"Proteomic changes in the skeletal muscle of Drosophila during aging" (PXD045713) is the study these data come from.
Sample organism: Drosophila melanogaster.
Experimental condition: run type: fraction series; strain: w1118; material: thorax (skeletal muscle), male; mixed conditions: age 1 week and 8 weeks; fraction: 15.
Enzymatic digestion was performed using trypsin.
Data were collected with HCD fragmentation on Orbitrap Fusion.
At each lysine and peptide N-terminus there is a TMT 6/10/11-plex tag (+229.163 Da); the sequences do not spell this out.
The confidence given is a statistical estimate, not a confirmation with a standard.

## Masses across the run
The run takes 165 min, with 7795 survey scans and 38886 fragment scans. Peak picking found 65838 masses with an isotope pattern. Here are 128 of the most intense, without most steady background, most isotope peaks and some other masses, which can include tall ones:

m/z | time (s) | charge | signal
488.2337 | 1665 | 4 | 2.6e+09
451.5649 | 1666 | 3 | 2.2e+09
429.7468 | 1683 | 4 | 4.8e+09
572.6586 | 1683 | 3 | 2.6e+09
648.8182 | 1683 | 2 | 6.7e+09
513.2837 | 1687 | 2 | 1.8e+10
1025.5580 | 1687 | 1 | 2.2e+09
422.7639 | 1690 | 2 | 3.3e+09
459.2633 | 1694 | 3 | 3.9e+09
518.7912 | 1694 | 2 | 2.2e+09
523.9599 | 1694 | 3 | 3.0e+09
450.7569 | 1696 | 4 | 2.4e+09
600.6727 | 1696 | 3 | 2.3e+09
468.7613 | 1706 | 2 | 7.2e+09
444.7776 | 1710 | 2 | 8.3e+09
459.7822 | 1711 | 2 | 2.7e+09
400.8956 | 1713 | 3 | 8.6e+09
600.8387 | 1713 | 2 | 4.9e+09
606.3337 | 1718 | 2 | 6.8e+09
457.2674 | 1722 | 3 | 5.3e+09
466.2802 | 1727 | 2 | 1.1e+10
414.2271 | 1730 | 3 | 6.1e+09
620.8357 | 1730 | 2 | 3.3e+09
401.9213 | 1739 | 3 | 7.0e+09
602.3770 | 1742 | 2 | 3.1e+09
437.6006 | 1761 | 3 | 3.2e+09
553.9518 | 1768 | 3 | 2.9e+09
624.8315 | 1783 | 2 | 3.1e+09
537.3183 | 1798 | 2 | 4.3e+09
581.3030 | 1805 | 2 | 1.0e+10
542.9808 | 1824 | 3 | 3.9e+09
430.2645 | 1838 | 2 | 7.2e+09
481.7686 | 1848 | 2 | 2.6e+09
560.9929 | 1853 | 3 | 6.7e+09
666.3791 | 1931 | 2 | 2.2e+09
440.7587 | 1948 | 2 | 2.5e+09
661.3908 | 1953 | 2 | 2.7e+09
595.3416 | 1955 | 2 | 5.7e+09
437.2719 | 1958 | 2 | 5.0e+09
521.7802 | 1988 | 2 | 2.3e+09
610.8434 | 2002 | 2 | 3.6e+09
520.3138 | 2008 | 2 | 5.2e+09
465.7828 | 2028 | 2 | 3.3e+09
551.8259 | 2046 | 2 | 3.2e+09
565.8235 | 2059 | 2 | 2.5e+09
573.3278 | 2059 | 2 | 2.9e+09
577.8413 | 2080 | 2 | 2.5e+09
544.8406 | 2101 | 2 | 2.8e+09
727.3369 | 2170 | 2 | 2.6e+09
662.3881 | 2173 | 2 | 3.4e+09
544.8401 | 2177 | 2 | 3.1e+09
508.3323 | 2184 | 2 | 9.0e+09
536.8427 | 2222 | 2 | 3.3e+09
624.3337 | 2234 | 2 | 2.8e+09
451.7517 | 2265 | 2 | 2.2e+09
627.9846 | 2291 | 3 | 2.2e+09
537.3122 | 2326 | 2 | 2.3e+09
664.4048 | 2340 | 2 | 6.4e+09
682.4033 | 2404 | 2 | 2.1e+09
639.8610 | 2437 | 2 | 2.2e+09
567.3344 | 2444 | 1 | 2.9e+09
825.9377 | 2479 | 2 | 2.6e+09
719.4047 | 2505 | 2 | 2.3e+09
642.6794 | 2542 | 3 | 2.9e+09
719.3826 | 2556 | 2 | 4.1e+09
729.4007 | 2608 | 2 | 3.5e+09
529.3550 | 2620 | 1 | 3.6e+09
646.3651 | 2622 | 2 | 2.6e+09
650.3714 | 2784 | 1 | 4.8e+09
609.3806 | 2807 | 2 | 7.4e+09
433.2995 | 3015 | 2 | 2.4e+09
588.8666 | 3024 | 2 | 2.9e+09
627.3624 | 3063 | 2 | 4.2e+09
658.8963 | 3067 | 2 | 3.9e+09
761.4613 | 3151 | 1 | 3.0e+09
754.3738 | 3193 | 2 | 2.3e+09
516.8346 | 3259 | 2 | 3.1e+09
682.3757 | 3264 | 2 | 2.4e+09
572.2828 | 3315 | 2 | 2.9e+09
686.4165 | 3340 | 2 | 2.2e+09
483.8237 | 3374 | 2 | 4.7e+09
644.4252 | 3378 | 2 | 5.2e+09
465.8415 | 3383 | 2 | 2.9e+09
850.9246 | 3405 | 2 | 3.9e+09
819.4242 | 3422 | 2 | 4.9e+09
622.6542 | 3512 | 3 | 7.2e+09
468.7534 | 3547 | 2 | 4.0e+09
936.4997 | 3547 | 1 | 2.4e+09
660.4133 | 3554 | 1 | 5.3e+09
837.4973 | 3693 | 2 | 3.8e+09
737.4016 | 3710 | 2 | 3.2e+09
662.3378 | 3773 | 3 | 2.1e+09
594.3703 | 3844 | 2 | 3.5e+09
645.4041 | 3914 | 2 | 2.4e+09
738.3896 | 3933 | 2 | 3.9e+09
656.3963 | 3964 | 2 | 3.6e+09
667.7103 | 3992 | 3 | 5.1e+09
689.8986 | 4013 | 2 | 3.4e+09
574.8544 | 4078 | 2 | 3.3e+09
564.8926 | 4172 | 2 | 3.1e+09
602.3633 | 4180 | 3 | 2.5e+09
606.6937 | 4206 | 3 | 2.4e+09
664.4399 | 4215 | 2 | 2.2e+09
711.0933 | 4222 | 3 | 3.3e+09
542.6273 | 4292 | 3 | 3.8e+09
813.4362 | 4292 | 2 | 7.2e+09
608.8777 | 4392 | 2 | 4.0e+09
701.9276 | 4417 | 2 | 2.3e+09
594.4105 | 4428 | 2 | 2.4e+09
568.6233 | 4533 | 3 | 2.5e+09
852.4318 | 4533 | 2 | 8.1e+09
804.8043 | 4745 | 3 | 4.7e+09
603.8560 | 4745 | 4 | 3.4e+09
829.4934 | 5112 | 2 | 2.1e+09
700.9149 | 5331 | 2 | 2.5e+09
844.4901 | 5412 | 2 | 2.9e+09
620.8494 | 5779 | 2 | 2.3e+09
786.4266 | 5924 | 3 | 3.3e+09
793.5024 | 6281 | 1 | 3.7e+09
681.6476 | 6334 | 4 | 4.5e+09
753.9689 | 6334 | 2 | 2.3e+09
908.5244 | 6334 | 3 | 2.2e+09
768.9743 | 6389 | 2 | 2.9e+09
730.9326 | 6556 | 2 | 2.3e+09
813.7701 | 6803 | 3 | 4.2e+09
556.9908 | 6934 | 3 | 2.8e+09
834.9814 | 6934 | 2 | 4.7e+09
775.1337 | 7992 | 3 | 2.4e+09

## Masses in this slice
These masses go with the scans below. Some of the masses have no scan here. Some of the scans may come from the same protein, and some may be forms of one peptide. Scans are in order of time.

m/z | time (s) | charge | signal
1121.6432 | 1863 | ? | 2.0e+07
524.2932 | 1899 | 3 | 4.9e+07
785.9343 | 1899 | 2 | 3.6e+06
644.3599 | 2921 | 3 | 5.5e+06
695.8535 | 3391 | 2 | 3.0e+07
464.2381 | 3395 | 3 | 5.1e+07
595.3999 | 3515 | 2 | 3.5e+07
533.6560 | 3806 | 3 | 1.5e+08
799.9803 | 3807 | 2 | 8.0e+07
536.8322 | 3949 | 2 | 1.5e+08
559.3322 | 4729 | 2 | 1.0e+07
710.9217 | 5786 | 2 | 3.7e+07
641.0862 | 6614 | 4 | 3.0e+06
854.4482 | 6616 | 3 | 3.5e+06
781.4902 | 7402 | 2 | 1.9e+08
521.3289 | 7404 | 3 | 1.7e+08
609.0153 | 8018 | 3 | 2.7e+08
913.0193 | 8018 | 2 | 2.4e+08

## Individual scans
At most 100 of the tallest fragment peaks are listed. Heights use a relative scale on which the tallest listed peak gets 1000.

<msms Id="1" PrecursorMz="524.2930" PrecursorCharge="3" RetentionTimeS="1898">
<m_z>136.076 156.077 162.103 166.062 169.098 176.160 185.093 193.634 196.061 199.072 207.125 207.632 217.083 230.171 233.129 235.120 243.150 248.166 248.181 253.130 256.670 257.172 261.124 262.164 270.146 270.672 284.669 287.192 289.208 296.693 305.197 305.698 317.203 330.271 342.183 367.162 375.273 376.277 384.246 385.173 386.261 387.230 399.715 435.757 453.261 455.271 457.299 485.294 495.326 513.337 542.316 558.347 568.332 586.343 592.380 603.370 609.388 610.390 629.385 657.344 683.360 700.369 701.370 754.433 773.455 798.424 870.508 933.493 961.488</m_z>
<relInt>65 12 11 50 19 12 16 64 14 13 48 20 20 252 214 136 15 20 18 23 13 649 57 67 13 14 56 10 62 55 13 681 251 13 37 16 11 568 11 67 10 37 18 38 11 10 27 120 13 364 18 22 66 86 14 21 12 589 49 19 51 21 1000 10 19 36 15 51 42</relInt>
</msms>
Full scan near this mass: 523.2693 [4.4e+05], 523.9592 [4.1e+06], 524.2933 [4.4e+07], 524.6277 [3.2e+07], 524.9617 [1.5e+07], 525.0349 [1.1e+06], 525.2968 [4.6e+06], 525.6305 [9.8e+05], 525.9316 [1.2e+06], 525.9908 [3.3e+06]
Hits:
#1 SPATDPYPHK - secure
Assignments: 376.277 [y1], 513.337 [y2], 257.172 [y2 2+], 610.390 [y3], 305.698 [y3 2+], 773.455 [y4], 387.230 [y4 2+], 870.508 [y5], 435.757 [y5 2+], 317.203 [b1], 485.294 [b3], 586.343 [b4], 701.370 [b5], 798.424 [b6], 961.488 [b7], 495.326 [y2-H2O], 592.380 [y3-H2O], 568.332 [b4-H2O], 683.360 [b5-H2O], 289.208 [a1], 386.261 [a2], 457.299 [a3], 558.347 [a4], 933.493 [a7], 169.098 [internal-PA], 199.072 [internal-TD-H2O], 207.125 [internal-PH-CO], 217.083 [internal-TD], 233.129 [internal-PY-CO], 235.120 [internal-PH], 261.124 [internal-PY], 270.146 [internal-PAT], 385.173 [internal-PATD], 136.076 [Y immonium], 230.171 [whole tag]

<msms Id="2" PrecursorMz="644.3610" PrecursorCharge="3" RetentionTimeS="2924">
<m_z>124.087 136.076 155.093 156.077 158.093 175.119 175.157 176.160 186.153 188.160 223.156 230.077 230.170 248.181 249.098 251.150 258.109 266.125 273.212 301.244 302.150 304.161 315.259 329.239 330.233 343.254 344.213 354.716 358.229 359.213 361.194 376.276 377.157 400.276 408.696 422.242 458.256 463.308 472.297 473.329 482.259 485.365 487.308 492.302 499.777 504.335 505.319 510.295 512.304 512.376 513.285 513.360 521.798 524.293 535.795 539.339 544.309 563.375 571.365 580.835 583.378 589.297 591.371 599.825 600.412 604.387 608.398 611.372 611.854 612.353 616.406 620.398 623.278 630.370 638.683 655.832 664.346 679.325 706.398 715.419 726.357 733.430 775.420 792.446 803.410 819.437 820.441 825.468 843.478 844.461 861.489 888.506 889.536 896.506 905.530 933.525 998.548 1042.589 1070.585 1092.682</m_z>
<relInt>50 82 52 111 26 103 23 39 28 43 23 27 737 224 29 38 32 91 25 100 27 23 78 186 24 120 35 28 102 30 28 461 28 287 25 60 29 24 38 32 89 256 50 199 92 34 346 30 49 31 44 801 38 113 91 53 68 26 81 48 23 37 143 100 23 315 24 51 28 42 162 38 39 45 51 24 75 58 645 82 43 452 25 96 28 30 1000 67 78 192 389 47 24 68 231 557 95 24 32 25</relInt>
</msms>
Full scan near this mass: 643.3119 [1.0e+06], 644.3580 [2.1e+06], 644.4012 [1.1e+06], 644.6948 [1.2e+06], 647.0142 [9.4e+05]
Hits:
#1 VYVDNLHQEVEK - secure
Assignments: 376.276 [y1], 505.319 [y2], 604.387 [y3], 733.430 [y4], 861.489 [y5], 998.548 [y6], 499.777 [y6 2+], 329.239 [b1], 492.302 [b2], 591.371 [b3], 706.398 [b4], 820.441 [b5], 933.525 [b6], 1070.585 [b7], 535.795 [b7 2+], 599.825 [b8 2+], 664.346 [b9 2+], 487.308 [y2-H2O], 715.419 [y4-H2O], 843.478 [y5-H2O], 844.461 [y5-NH3], 422.242 [y5-H2O 2+], 803.410 [b5-NH3], 655.832 [b9-NH3 2+], 301.244 [a1], 563.375 [a3], 792.446 [a5], 905.530 [a6], 1042.589 [a7], 638.683 [p-NH3 3+], 223.156 [internal-LH-CO], 230.077 [internal-DN], 251.150 [internal-LH], 258.109 [internal-QE], 266.125 [internal-HQ], 136.076 [Y immonium], 230.170 [whole tag]

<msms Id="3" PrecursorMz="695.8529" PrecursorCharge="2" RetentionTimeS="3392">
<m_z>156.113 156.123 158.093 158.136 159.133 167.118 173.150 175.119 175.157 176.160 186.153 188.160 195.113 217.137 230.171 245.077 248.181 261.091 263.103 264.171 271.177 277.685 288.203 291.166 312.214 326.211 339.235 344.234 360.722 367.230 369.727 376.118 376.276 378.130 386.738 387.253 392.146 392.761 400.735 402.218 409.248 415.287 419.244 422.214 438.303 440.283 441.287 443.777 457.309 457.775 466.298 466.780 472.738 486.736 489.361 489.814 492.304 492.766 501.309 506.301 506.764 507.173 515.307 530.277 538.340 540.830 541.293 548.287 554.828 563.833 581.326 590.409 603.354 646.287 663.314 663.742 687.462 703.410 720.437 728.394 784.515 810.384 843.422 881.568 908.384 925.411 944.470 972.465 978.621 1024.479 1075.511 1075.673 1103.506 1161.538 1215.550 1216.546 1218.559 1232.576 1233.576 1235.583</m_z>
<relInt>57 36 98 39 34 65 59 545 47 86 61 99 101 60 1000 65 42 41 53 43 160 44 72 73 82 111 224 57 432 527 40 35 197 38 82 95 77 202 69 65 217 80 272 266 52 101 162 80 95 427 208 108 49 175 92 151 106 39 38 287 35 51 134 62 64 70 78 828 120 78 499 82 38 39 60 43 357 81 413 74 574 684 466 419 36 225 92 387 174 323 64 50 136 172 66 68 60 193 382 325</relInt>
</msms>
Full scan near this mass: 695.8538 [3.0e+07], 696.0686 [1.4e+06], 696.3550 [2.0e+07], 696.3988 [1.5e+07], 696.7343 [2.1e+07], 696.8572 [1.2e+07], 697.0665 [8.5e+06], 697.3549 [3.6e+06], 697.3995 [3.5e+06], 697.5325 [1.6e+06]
Hits:
#1 HVDFDEMLR - secure
Assignments: 175.119 [y1], 288.203 [y2], 419.244 [y3], 548.287 [y4], 663.314 [y5], 810.384 [y6], 925.411 [y7], 1024.479 [y8], 367.230 [b1], 466.298 [b2], 581.326 [b3], 728.394 [b4], 843.422 [b5], 422.214 [b5 2+], 972.465 [b6], 486.736 [b6 2+], 1103.506 [b7], 158.093 [y1-NH3], 271.177 [y2-NH3], 402.218 [y3-NH3], 530.277 [y4-H2O], 646.287 [y5-NH3], 908.384 [y7-NH3], 339.235 [a1], 438.303 [a2], 944.470 [a6], 1075.511 [a7], 376.118 [internal-DEM], 378.130 [internal-DFD], 392.146 [internal-FDE], 507.173 [internal-DFDE], 230.171 [whole tag]

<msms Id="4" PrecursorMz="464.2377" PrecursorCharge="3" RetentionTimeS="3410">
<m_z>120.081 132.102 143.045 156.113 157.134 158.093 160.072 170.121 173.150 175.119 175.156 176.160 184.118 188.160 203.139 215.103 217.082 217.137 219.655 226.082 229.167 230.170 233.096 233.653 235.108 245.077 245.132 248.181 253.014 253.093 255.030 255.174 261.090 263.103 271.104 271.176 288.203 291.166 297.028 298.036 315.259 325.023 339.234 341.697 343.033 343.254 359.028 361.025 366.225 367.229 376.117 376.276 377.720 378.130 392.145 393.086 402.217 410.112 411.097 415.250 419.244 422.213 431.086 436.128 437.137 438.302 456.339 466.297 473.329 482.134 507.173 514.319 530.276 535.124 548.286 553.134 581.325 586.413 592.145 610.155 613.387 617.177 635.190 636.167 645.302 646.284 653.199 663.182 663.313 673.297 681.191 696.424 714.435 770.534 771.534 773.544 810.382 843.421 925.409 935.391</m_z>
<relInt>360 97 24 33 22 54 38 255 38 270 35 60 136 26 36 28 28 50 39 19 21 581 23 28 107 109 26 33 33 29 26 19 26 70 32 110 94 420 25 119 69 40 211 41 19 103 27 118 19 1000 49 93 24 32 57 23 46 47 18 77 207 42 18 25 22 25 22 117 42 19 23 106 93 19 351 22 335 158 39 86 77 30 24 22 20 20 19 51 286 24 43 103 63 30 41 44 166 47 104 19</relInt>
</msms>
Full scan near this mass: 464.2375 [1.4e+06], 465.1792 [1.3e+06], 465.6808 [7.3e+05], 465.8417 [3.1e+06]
Same neutral mass as scan 3, at another charge and at about the same time. Shared peaks include that scan's b5 2+, y1, y2, y3, y4, y5, y6 and y7.
Hits:
#1 HVDFDEMLR - secure
Assignments: 175.119 [y1], 288.203 [y2], 419.244 [y3], 548.286 [y4], 663.313 [y5], 810.382 [y6], 925.409 [y7], 367.229 [b1], 184.118 [b1 2+], 466.297 [b2], 233.653 [b2 2+], 581.325 [b3], 291.166 [b3 2+], 843.421 [b5], 422.213 [b5 2+], 158.093 [y1-NH3], 271.176 [y2-NH3], 402.217 [y3-NH3], 530.276 [y4-H2O], 645.302 [y5-H2O], 646.284 [y5-NH3], 339.234 [a1], 438.302 [a2], 215.103 [internal-VD], 217.082 [internal-DE-CO], 217.137 [internal-ML-CO], 233.096 [internal-EM-CO], 235.108 [internal-DF-CO], 245.077 [internal-DE], 245.132 [internal-ML], 261.090 [internal-EM], 263.103 [internal-DF], 376.117 [internal-DEM], 378.130 [internal-DFD], 392.145 [internal-FDE], 507.173 [internal-DFDE], 120.081 [F immonium], 230.170 [whole tag]

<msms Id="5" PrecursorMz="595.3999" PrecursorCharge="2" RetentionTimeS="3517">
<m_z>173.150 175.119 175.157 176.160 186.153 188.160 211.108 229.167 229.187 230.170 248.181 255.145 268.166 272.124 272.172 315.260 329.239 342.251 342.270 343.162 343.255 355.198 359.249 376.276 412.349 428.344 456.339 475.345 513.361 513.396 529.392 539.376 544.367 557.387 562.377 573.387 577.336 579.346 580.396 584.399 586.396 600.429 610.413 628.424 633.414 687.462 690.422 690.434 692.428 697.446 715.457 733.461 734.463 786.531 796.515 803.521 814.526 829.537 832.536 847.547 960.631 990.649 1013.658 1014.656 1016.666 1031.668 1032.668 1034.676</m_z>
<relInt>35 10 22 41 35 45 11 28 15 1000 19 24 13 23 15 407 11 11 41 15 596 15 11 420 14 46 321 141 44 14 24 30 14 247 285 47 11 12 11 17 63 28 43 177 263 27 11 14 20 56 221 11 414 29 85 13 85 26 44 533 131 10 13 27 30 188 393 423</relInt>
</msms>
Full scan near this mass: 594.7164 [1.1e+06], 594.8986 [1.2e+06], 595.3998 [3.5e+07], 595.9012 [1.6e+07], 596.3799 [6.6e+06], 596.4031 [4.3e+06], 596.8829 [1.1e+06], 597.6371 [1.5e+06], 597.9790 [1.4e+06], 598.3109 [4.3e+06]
Hits:
#1 ILTASVK - secure
Assignments: 376.276 [y1], 475.345 [y2], 562.377 [y3], 633.414 [y4], 734.463 [y5], 847.547 [y6], 343.255 [b1], 456.339 [b2], 557.387 [b3], 628.424 [b4], 715.457 [b5], 814.526 [b6], 359.249 [y1-NH3], 544.367 [y3-H2O], 829.537 [y6-H2O], 539.376 [b3-H2O], 610.413 [b4-H2O], 697.446 [b5-H2O], 796.515 [b6-H2O], 315.260 [a1], 428.344 [a2], 529.392 [a3], 600.429 [a4], 687.462 [a5], 786.531 [a6], 586.396 [p-H2O 2+], 230.170 [whole tag]

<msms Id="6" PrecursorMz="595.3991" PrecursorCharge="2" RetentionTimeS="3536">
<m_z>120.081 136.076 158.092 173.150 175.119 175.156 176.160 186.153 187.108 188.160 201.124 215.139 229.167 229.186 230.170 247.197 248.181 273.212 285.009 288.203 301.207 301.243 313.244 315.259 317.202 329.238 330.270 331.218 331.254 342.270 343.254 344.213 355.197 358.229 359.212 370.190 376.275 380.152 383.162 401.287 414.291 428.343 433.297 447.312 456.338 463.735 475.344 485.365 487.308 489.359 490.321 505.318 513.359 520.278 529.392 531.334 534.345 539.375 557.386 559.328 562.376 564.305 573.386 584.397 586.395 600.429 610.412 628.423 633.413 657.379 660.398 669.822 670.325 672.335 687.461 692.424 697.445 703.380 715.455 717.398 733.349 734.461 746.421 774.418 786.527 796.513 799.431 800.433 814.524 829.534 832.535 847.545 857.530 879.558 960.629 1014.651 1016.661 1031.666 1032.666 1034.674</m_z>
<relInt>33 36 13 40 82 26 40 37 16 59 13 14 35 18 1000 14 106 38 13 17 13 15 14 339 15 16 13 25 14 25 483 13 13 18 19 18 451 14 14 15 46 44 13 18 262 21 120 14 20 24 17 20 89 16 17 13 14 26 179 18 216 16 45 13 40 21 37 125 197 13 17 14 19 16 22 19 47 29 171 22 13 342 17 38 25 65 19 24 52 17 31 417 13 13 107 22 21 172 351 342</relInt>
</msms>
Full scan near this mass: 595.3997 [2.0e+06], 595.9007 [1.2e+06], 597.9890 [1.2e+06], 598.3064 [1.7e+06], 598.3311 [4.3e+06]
Same precursor as scan 5 and at about the same time. Recurring here: that scan's b5, b6, y1, y2, y3, y4, y5 and y6.
Hits:
#1 ILTASVK - secure
Assignments: 376.275 [y1], 475.344 [y2], 562.376 [y3], 633.413 [y4], 734.461 [y5], 847.545 [y6], 343.254 [b1], 456.338 [b2], 557.386 [b3], 628.423 [b4], 715.455 [b5], 814.524 [b6], 829.534 [y6-H2O], 539.375 [b3-H2O], 610.412 [b4-H2O], 697.445 [b5-H2O], 796.513 [b6-H2O], 315.259 [a1], 428.343 [a2], 529.392 [a3], 600.429 [a4], 687.461 [a5], 786.527 [a6], 586.395 [p-H2O 2+], 187.108 [internal-SV], 215.139 [internal-LT], 230.170 [whole tag]

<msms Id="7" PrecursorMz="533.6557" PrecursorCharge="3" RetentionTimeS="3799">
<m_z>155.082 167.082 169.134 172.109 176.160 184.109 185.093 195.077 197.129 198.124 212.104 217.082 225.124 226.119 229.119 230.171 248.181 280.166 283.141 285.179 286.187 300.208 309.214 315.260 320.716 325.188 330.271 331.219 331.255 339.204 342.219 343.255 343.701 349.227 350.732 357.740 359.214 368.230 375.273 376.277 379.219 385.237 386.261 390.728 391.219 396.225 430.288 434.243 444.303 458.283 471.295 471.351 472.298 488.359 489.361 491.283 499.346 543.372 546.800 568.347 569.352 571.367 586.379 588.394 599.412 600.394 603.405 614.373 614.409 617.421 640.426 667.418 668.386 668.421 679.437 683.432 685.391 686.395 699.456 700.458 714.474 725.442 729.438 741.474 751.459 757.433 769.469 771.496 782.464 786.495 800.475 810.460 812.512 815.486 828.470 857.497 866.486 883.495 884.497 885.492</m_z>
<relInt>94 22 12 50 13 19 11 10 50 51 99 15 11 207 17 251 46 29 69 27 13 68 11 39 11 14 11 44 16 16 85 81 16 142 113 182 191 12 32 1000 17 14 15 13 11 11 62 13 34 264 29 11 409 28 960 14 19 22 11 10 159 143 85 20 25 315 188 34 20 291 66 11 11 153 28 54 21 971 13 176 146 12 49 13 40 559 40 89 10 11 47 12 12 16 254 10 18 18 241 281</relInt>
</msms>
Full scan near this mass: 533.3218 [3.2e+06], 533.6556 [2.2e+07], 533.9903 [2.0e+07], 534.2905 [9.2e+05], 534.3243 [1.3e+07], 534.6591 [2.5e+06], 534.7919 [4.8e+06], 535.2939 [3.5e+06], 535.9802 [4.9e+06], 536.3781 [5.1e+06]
Hits:
#1 EVLDAAGPQLK - secure
Assignments: 376.277 [y1], 489.361 [y2], 617.421 [y3], 309.214 [y3 2+], 714.474 [y4], 357.740 [y4 2+], 771.496 [y5], 359.214 [b1], 458.283 [b2], 571.367 [b3], 686.395 [b4], 757.433 [b5], 828.470 [b6], 885.492 [b7], 471.351 [y2-H2O], 599.412 [y3-H2O], 600.394 [y3-NH3], 349.227 [y4-NH3 2+], 668.386 [b4-H2O], 810.460 [b6-H2O], 331.219 [a1], 430.288 [a2], 543.372 [a3], 729.438 [a5], 800.475 [a6], 857.497 [a7], 155.082 [internal-GP], 198.124 [internal-PQ-CO], 226.119 [internal-PQ], 229.119 [internal-LD], 283.141 [internal-GPQ], 339.204 [internal-PQL], 396.225 [internal-GPQL], 230.171 [whole tag]

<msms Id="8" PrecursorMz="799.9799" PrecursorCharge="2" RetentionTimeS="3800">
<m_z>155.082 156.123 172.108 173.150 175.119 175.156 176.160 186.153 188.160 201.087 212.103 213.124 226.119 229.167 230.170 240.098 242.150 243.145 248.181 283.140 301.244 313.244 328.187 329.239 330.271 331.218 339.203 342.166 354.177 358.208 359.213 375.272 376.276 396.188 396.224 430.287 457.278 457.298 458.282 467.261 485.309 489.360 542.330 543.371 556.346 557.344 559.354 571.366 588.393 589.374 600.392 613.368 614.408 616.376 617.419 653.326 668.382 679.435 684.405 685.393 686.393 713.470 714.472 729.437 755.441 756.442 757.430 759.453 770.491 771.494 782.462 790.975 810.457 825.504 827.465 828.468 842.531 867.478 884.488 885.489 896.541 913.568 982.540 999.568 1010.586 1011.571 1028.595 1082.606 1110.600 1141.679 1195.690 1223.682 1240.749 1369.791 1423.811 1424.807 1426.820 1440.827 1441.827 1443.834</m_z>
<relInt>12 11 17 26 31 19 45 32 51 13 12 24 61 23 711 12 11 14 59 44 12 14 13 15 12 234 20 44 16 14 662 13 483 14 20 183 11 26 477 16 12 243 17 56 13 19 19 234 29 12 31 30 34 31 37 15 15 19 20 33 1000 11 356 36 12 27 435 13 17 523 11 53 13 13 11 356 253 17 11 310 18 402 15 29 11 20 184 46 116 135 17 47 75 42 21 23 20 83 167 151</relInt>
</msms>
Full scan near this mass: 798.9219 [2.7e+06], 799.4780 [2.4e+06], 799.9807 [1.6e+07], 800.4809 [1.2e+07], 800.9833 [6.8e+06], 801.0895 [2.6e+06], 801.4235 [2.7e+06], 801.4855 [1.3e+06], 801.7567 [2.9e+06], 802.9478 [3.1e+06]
Same neutral mass as scan 7, at another charge and at about the same time. Shared peaks include scan 7's b5, b6, b7, y1, y2, y3, y4 and y5.
Hits:
#1 EVLDAAGPQLK - secure
Assignments: 376.276 [y1], 489.360 [y2], 617.419 [y3], 714.472 [y4], 771.494 [y5], 842.531 [y6], 913.568 [y7], 1028.595 [y8], 1141.679 [y9], 1240.749 [y10], 359.213 [b1], 458.282 [b2], 571.366 [b3], 686.393 [b4], 757.430 [b5], 828.468 [b6], 885.489 [b7], 982.540 [b8], 1110.600 [b9], 1223.682 [b10], 600.392 [y3-NH3], 825.504 [y6-NH3], 896.541 [y7-NH3], 1010.586 [y8-H2O], 1011.571 [y8-NH3], 668.382 [b4-H2O], 810.457 [b6-H2O], 867.478 [b7-H2O], 331.218 [a1], 430.287 [a2], 543.371 [a3], 729.437 [a5], 1082.606 [a9], 1195.690 [a10], 790.975 [p-H2O 2+], 155.082 [internal-GP], 226.119 [internal-PQ], 242.150 [internal-QL], 283.140 [internal-GPQ], 328.187 [internal-VLD], 339.203 [internal-PQL], 354.177 [internal-AGPQ], 396.224 [internal-GPQL], 230.170 [whole tag]

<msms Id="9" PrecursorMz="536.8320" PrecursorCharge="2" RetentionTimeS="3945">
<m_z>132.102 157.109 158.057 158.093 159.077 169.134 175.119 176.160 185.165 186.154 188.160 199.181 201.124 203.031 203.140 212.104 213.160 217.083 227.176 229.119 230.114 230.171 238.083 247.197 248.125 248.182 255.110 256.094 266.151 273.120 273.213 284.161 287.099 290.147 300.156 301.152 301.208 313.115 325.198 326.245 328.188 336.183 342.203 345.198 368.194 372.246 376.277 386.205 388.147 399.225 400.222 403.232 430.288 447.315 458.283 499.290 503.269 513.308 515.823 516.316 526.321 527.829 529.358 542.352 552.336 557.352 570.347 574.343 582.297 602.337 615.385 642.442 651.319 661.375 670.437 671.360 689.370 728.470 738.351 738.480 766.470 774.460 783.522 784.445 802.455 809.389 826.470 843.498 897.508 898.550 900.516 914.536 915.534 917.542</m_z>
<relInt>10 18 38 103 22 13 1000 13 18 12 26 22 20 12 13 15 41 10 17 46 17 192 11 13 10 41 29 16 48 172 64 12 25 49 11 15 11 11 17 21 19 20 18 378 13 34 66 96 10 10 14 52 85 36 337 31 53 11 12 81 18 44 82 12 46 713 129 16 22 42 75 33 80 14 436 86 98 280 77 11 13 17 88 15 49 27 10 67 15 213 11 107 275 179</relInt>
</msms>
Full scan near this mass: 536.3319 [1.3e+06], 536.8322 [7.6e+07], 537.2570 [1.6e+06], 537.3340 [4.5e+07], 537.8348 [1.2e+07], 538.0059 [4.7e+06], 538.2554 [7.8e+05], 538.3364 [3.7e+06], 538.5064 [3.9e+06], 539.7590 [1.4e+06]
Hits: unknown

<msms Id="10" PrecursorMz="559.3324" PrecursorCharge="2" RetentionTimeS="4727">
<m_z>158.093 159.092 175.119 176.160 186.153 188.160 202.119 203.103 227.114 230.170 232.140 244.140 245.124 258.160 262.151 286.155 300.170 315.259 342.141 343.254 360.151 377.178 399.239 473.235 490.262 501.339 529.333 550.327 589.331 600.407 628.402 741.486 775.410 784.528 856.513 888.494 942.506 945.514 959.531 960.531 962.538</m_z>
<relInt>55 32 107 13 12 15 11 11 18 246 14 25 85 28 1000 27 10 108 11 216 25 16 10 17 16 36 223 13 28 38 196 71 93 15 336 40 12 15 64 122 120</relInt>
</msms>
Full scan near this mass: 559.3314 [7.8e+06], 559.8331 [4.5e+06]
Hits:
#1 LWVLDSR - probable
Assignments: 175.119 [y1], 262.151 [y2], 377.178 [y3], 490.262 [y4], 589.331 [y5], 775.410 [y6], 343.254 [b1], 529.333 [b2], 628.402 [b3], 741.486 [b4], 856.513 [b5], 158.093 [y1-NH3], 244.140 [y2-H2O], 245.124 [y2-NH3], 360.151 [y3-NH3], 473.235 [y4-NH3], 315.259 [a1], 501.339 [a2], 600.407 [a3], 550.327 [p-H2O 2+], 258.160 [internal-WV-CO], 286.155 [internal-WV], 399.239 [internal-WVL], 159.092 [W immonium], 230.170 [whole tag]

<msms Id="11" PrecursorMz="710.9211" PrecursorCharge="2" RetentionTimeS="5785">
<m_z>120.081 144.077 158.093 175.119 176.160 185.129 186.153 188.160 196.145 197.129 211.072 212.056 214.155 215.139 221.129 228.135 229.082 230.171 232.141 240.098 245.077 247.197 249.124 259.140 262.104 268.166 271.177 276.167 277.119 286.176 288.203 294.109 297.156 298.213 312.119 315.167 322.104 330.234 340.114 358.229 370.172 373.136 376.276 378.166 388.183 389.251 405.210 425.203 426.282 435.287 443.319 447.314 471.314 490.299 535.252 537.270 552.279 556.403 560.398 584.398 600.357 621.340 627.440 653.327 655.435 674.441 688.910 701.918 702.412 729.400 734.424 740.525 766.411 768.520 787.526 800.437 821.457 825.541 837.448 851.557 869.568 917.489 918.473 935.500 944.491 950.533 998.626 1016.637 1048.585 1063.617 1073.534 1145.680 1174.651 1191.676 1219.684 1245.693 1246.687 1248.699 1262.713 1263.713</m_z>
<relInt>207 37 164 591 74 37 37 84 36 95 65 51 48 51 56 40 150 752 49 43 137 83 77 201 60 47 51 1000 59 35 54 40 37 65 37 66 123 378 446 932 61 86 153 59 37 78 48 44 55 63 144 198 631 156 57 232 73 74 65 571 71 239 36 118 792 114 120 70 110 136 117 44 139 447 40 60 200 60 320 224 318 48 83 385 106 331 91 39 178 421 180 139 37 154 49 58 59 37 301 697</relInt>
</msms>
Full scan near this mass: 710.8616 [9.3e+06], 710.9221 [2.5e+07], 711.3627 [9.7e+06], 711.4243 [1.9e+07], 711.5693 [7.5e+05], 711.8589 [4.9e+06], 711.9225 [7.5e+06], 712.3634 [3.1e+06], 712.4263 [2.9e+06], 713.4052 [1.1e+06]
Hits:
#1 QLLALTFETR - secure
Assignments: 175.119 [y1], 276.167 [y2], 405.210 [y3], 552.279 [y4], 653.327 [y5], 766.411 [y6], 837.448 [y7], 950.533 [y8], 1063.617 [y9], 358.229 [b1], 471.314 [b2], 584.398 [b3], 655.435 [b4], 768.520 [b5], 869.568 [b6], 1016.637 [b7], 1145.680 [b8], 158.093 [y1-NH3], 259.140 [y2-NH3], 388.183 [y3-NH3], 535.252 [y4-NH3], 851.557 [b6-H2O], 998.626 [b7-H2O], 330.234 [a1], 443.319 [a2], 556.403 [a3], 627.440 [a4], 740.525 [a5], 701.918 [p-H2O 2+], 702.412 [p-NH3 2+], 185.129 [internal-LA], 197.129 [internal-LT-H2O], 215.139 [internal-LT], 221.129 [internal-TF-CO], 249.124 [internal-TF], 268.166 [internal-ALT-H2O], 277.119 [internal-FE], 286.176 [internal-ALT], 298.213 [internal-LLA], 378.166 [internal-TFE], 120.081 [F immonium], 230.171 [whole tag]

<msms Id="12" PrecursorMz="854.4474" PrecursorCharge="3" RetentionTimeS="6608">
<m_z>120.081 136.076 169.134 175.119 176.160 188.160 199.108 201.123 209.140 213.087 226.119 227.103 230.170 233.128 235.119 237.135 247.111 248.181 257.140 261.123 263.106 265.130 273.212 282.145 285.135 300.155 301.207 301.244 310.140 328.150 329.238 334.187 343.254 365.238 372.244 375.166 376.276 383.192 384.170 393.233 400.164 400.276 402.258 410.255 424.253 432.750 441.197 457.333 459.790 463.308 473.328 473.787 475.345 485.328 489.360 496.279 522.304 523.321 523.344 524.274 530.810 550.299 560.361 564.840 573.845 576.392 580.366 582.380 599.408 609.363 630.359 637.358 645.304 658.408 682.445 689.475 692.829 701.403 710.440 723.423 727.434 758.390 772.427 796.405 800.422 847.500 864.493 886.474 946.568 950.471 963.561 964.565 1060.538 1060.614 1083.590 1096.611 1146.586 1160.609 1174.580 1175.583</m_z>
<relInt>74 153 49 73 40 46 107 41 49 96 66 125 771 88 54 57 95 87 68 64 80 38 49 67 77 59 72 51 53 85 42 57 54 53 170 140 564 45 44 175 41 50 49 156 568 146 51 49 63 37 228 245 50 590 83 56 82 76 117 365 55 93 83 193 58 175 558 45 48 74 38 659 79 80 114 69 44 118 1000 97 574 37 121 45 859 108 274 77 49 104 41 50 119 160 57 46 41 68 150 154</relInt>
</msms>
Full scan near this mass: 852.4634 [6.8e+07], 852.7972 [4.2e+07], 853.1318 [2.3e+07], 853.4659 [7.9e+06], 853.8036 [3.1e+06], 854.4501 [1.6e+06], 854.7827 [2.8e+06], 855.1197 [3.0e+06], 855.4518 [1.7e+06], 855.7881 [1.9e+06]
Hits:
#1 YMLYPYNPETPVHFGFK - secure
Assignments: 376.276 [y1], 523.344 [y2], 580.366 [y3], 727.434 [y4], 864.493 [y5], 432.750 [y5 2+], 963.561 [y6], 1060.614 [y7], 530.810 [y7 2+], 393.233 [b1], 524.274 [b2], 637.358 [b3], 800.422 [b4], 1060.538 [b6], 1174.580 [b7], 365.238 [a1], 496.279 [a2], 609.363 [a3], 772.427 [a4], 1146.586 [a7], 310.140 [internal-PET-H2O], 328.150 [internal-PET], 334.187 [internal-PVH], 375.166 [internal-PYN], 120.081 [F immonium], 136.076 [Y immonium], 230.170 [whole tag], 1175.583 [b7 M+1]

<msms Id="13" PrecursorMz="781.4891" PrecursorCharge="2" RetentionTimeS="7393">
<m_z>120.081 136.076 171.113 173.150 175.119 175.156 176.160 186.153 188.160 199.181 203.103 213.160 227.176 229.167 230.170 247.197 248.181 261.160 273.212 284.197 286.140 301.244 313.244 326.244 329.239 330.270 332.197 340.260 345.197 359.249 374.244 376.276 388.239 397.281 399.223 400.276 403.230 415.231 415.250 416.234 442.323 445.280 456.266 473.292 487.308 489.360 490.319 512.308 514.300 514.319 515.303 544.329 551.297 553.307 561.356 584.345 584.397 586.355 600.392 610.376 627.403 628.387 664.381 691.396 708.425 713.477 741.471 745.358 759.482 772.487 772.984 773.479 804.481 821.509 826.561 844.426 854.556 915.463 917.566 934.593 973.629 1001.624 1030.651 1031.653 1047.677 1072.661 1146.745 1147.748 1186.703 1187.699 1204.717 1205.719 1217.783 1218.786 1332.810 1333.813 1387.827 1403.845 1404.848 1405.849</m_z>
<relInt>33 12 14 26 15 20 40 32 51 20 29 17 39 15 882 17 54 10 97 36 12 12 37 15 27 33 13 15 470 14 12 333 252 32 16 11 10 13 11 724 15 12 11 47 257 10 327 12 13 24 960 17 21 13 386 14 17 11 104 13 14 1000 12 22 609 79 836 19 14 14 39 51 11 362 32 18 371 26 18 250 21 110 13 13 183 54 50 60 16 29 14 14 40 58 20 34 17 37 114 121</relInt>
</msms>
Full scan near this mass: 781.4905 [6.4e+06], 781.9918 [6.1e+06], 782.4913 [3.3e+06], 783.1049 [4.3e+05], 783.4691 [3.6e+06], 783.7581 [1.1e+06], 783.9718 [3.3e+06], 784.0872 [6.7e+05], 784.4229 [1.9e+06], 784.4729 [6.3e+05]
Hits:
#1 DAVLLIFANK - secure
Assignments: 376.276 [y1], 490.319 [y2], 561.356 [y3], 708.425 [y4], 821.509 [y5], 934.593 [y6], 1047.677 [y7], 1146.745 [y8], 1217.783 [y9], 345.197 [b1], 416.234 [b2], 515.303 [b3], 628.387 [b4], 741.471 [b5], 854.556 [b6], 1001.624 [b7], 1072.661 [b8], 1186.703 [b9], 359.249 [y1-NH3], 473.292 [y2-NH3], 544.329 [y3-NH3], 691.396 [y4-NH3], 804.481 [y5-NH3], 917.566 [y6-NH3], 1030.651 [y7-NH3], 610.376 [b4-H2O], 388.239 [a2], 487.308 [a3], 600.392 [a4], 713.477 [a5], 826.561 [a6], 973.629 [a7], 772.487 [p-H2O 2+], 772.984 [p-NH3 2+], 171.113 [internal-AV], 199.181 [internal-LL-CO], 213.160 [internal-VL], 227.176 [internal-LL], 261.160 [internal-IF], 284.197 [internal-AVL], 326.244 [internal-VLL], 332.197 [internal-IFA], 340.260 [internal-LLI], 374.244 [internal-LIF], 397.281 [internal-AVLL], 445.280 [internal-LIFA], 120.081 [F immonium], 230.170 [whole tag], 773.479 [p-NH3 2+ M+1], 1031.653 [y7-NH3 M+1], 1147.748 [y8 M+1], 1218.786 [y9 M+1]

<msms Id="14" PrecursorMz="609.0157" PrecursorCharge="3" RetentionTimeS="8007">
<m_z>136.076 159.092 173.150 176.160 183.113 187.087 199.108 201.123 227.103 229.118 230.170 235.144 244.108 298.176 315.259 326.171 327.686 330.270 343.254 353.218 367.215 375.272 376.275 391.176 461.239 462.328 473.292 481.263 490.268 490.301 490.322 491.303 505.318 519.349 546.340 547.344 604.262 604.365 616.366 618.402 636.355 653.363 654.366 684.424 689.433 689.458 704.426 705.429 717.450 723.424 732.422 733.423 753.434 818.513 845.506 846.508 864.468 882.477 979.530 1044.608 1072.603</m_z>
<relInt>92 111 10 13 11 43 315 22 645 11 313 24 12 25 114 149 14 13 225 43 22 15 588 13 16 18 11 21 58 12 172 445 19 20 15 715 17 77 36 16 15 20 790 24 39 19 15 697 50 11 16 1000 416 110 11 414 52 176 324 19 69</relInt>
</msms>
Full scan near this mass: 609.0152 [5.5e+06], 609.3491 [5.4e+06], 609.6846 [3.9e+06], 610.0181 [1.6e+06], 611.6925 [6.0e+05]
Hits:
#1 IFGWIPEVYDK - secure
Assignments: 376.275 [y1], 491.303 [y2], 654.366 [y3], 327.686 [y3 2+], 753.434 [y4], 882.477 [y5], 979.530 [y6], 490.268 [y6 2+], 343.254 [b1], 490.322 [b2], 547.344 [b3], 733.423 [b4], 846.508 [b5], 1072.603 [b7], 473.292 [y2-H2O], 636.355 [y3-H2O], 864.468 [y5-H2O], 481.263 [y6-H2O 2+], 315.259 [a1], 462.328 [a2], 519.349 [a3], 705.429 [a4], 818.513 [a5], 1044.608 [a7], 199.108 [internal-PE-CO], 201.123 [internal-EV-CO], 227.103 [internal-PE], 229.118 [internal-EV], 244.108 [internal-GW], 326.171 [internal-PEV], 391.176 [internal-FGW], 604.262 [internal-PEVYD], 136.076 [Y immonium], 159.092 [W immonium], 230.170 [whole tag]

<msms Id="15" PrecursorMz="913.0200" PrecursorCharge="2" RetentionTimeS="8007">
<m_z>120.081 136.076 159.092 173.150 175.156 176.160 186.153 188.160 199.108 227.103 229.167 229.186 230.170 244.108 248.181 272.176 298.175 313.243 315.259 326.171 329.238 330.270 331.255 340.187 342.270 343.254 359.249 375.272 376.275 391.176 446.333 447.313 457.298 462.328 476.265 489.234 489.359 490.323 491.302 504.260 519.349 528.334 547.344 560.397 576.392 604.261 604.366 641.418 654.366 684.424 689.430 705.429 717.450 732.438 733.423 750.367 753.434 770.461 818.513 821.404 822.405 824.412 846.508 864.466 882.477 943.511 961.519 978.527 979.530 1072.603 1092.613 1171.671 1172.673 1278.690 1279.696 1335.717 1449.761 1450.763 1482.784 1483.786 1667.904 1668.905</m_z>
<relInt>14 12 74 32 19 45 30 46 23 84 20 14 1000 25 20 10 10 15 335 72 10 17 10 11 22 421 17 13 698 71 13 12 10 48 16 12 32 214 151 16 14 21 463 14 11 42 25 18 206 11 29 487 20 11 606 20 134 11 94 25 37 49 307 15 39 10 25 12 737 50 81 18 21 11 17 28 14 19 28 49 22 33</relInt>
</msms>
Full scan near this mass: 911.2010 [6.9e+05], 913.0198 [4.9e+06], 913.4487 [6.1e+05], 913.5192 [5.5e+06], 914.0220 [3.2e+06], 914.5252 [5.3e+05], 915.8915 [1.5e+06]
The same neutral mass as scan 14, at another charge and at about the same time. The peaks in common include scan 14's b5, b7, y1, y2, y3, y4, y5 and y6.
Hits:
#1 IFGWIPEVYDK - secure
Assignments: 376.275 [y1], 491.302 [y2], 654.366 [y3], 753.434 [y4], 882.477 [y5], 979.530 [y6], 1092.613 [y7], 1278.690 [y8], 1335.717 [y9], 1482.784 [y10], 343.254 [b1], 490.323 [b2], 547.344 [b3], 733.423 [b4], 846.508 [b5], 1072.603 [b7], 1171.671 [b8], 1449.761 [b10], 359.249 [y1-NH3], 864.466 [y5-H2O], 961.519 [y6-H2O], 315.259 [a1], 462.328 [a2], 519.349 [a3], 705.429 [a4], 818.513 [a5], 199.108 [internal-PE-CO], 227.103 [internal-PE], 244.108 [internal-GW], 326.171 [internal-PEV], 340.187 [internal-IPE], 391.176 [internal-FGW], 489.234 [internal-PEVY], 504.260 [internal-FGWI], 604.261 [internal-PEVYD], 120.081 [F immonium], 136.076 [Y immonium], 159.092 [W immonium], 230.170 [whole tag], 1172.673 [b8 M+1], 1450.763 [b10 M+1], 1483.786 [y10 M+1]

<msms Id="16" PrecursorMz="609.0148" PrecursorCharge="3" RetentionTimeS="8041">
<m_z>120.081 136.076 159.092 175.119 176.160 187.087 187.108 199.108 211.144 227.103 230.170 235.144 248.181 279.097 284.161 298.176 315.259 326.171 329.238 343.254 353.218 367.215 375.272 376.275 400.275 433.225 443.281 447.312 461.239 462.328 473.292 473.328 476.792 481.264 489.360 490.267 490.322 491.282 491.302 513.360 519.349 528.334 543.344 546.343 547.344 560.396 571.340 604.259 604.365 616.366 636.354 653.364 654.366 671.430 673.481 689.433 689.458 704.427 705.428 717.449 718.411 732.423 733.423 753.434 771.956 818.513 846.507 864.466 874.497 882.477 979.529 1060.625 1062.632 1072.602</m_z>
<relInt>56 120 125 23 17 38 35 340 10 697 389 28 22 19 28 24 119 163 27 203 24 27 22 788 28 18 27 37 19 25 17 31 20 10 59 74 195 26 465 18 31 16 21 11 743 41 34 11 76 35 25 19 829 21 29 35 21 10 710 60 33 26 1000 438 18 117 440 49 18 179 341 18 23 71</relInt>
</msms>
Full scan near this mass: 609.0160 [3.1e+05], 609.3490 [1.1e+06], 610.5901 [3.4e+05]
Same precursor as scan 14. Shared peaks include that scan's b7, y1, y2, y3, y4, y5, y6 and y6 2+.
Hits:
#1 IFGWIPEVYDK - secure
Assignments: 376.275 [y1], 491.302 [y2], 654.366 [y3], 753.434 [y4], 882.477 [y5], 979.529 [y6], 490.267 [y6 2+], 343.254 [b1], 490.322 [b2], 547.344 [b3], 733.423 [b4], 846.507 [b5], 1072.602 [b7], 473.292 [y2-H2O], 636.354 [y3-H2O], 864.466 [y5-H2O], 433.225 [y5-NH3 2+], 481.264 [y6-H2O 2+], 315.259 [a1], 462.328 [a2], 519.349 [a3], 705.428 [a4], 818.513 [a5], 199.108 [internal-PE-CO], 211.144 [internal-IP], 227.103 [internal-PE], 279.097 [internal-YD], 326.171 [internal-PEV], 604.259 [internal-PEVYD], 120.081 [F immonium], 136.076 [Y immonium], 159.092 [W immonium], 230.170 [whole tag]

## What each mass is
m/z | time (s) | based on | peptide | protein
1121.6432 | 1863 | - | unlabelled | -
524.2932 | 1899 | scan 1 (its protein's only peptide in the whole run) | SPATDPYPHK | Aats-lys-RC (rests on one peptide)
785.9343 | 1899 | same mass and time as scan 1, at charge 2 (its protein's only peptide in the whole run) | SPATDPYPHK | Aats-lys-RC (rests on one peptide)
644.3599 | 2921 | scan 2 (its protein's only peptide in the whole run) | VYVDNLHQEVEK | LD18062p1 (E1JH07) (rests on one peptide)
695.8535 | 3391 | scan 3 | HVDFDEMLR | Glyoxylate reductase/hydroxypyruvate reductase (Q8MR05)
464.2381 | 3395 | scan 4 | HVDFDEMLR | Glyoxylate reductase/hydroxypyruvate reductase (Q8MR05)
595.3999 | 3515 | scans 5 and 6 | ILTASVK | yellow-b
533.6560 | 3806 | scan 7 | EVLDAAGPQLK | Glyoxylate reductase/hydroxypyruvate reductase (Q8MR05)
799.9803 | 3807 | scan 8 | EVLDAAGPQLK | Glyoxylate reductase/hydroxypyruvate reductase (Q8MR05)
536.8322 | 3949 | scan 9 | unlabelled | -
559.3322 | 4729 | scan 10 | LWVLDSR | yellow-b
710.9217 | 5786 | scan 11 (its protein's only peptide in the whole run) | QLLALTFETR | Alat (rests on one peptide)
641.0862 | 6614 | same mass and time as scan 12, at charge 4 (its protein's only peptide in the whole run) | YMLYPYNPETPVHFGFK | Glycoprotein-N-acetylgalactosamine 3-beta-galactosyltransferase 1 (Q7JRF9) (rests on one peptide)
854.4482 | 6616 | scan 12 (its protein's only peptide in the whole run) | YMLYPYNPETPVHFGFK | Glycoprotein-N-acetylgalactosamine 3-beta-galactosyltransferase 1 (Q7JRF9) (rests on one peptide)
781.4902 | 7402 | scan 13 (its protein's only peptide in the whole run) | DAVLLIFANK | Arf1 (rests on one peptide)
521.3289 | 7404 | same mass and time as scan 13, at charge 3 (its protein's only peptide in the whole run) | DAVLLIFANK | Arf1 (rests on one peptide)
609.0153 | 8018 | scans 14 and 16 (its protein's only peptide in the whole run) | IFGWIPEVYDK | nrv1 (rests on one peptide)
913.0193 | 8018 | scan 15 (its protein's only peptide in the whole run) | IFGWIPEVYDK | nrv1 (rests on one peptide)

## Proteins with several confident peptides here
- Scans 3, 4, 7 and 8: 2 peptides of Glyoxylate reductase/hydroxypyruvate reductase (CG1236, Q8MR05). These scans cover residues 100-110 and 233-241 of its 362 residues.
- Scans 5, 6 and 10: 2 peptides of Protein yellow (yellow-b, Q9VJI5). These scans cover residues 129-135 and 388-394 of its 453 residues.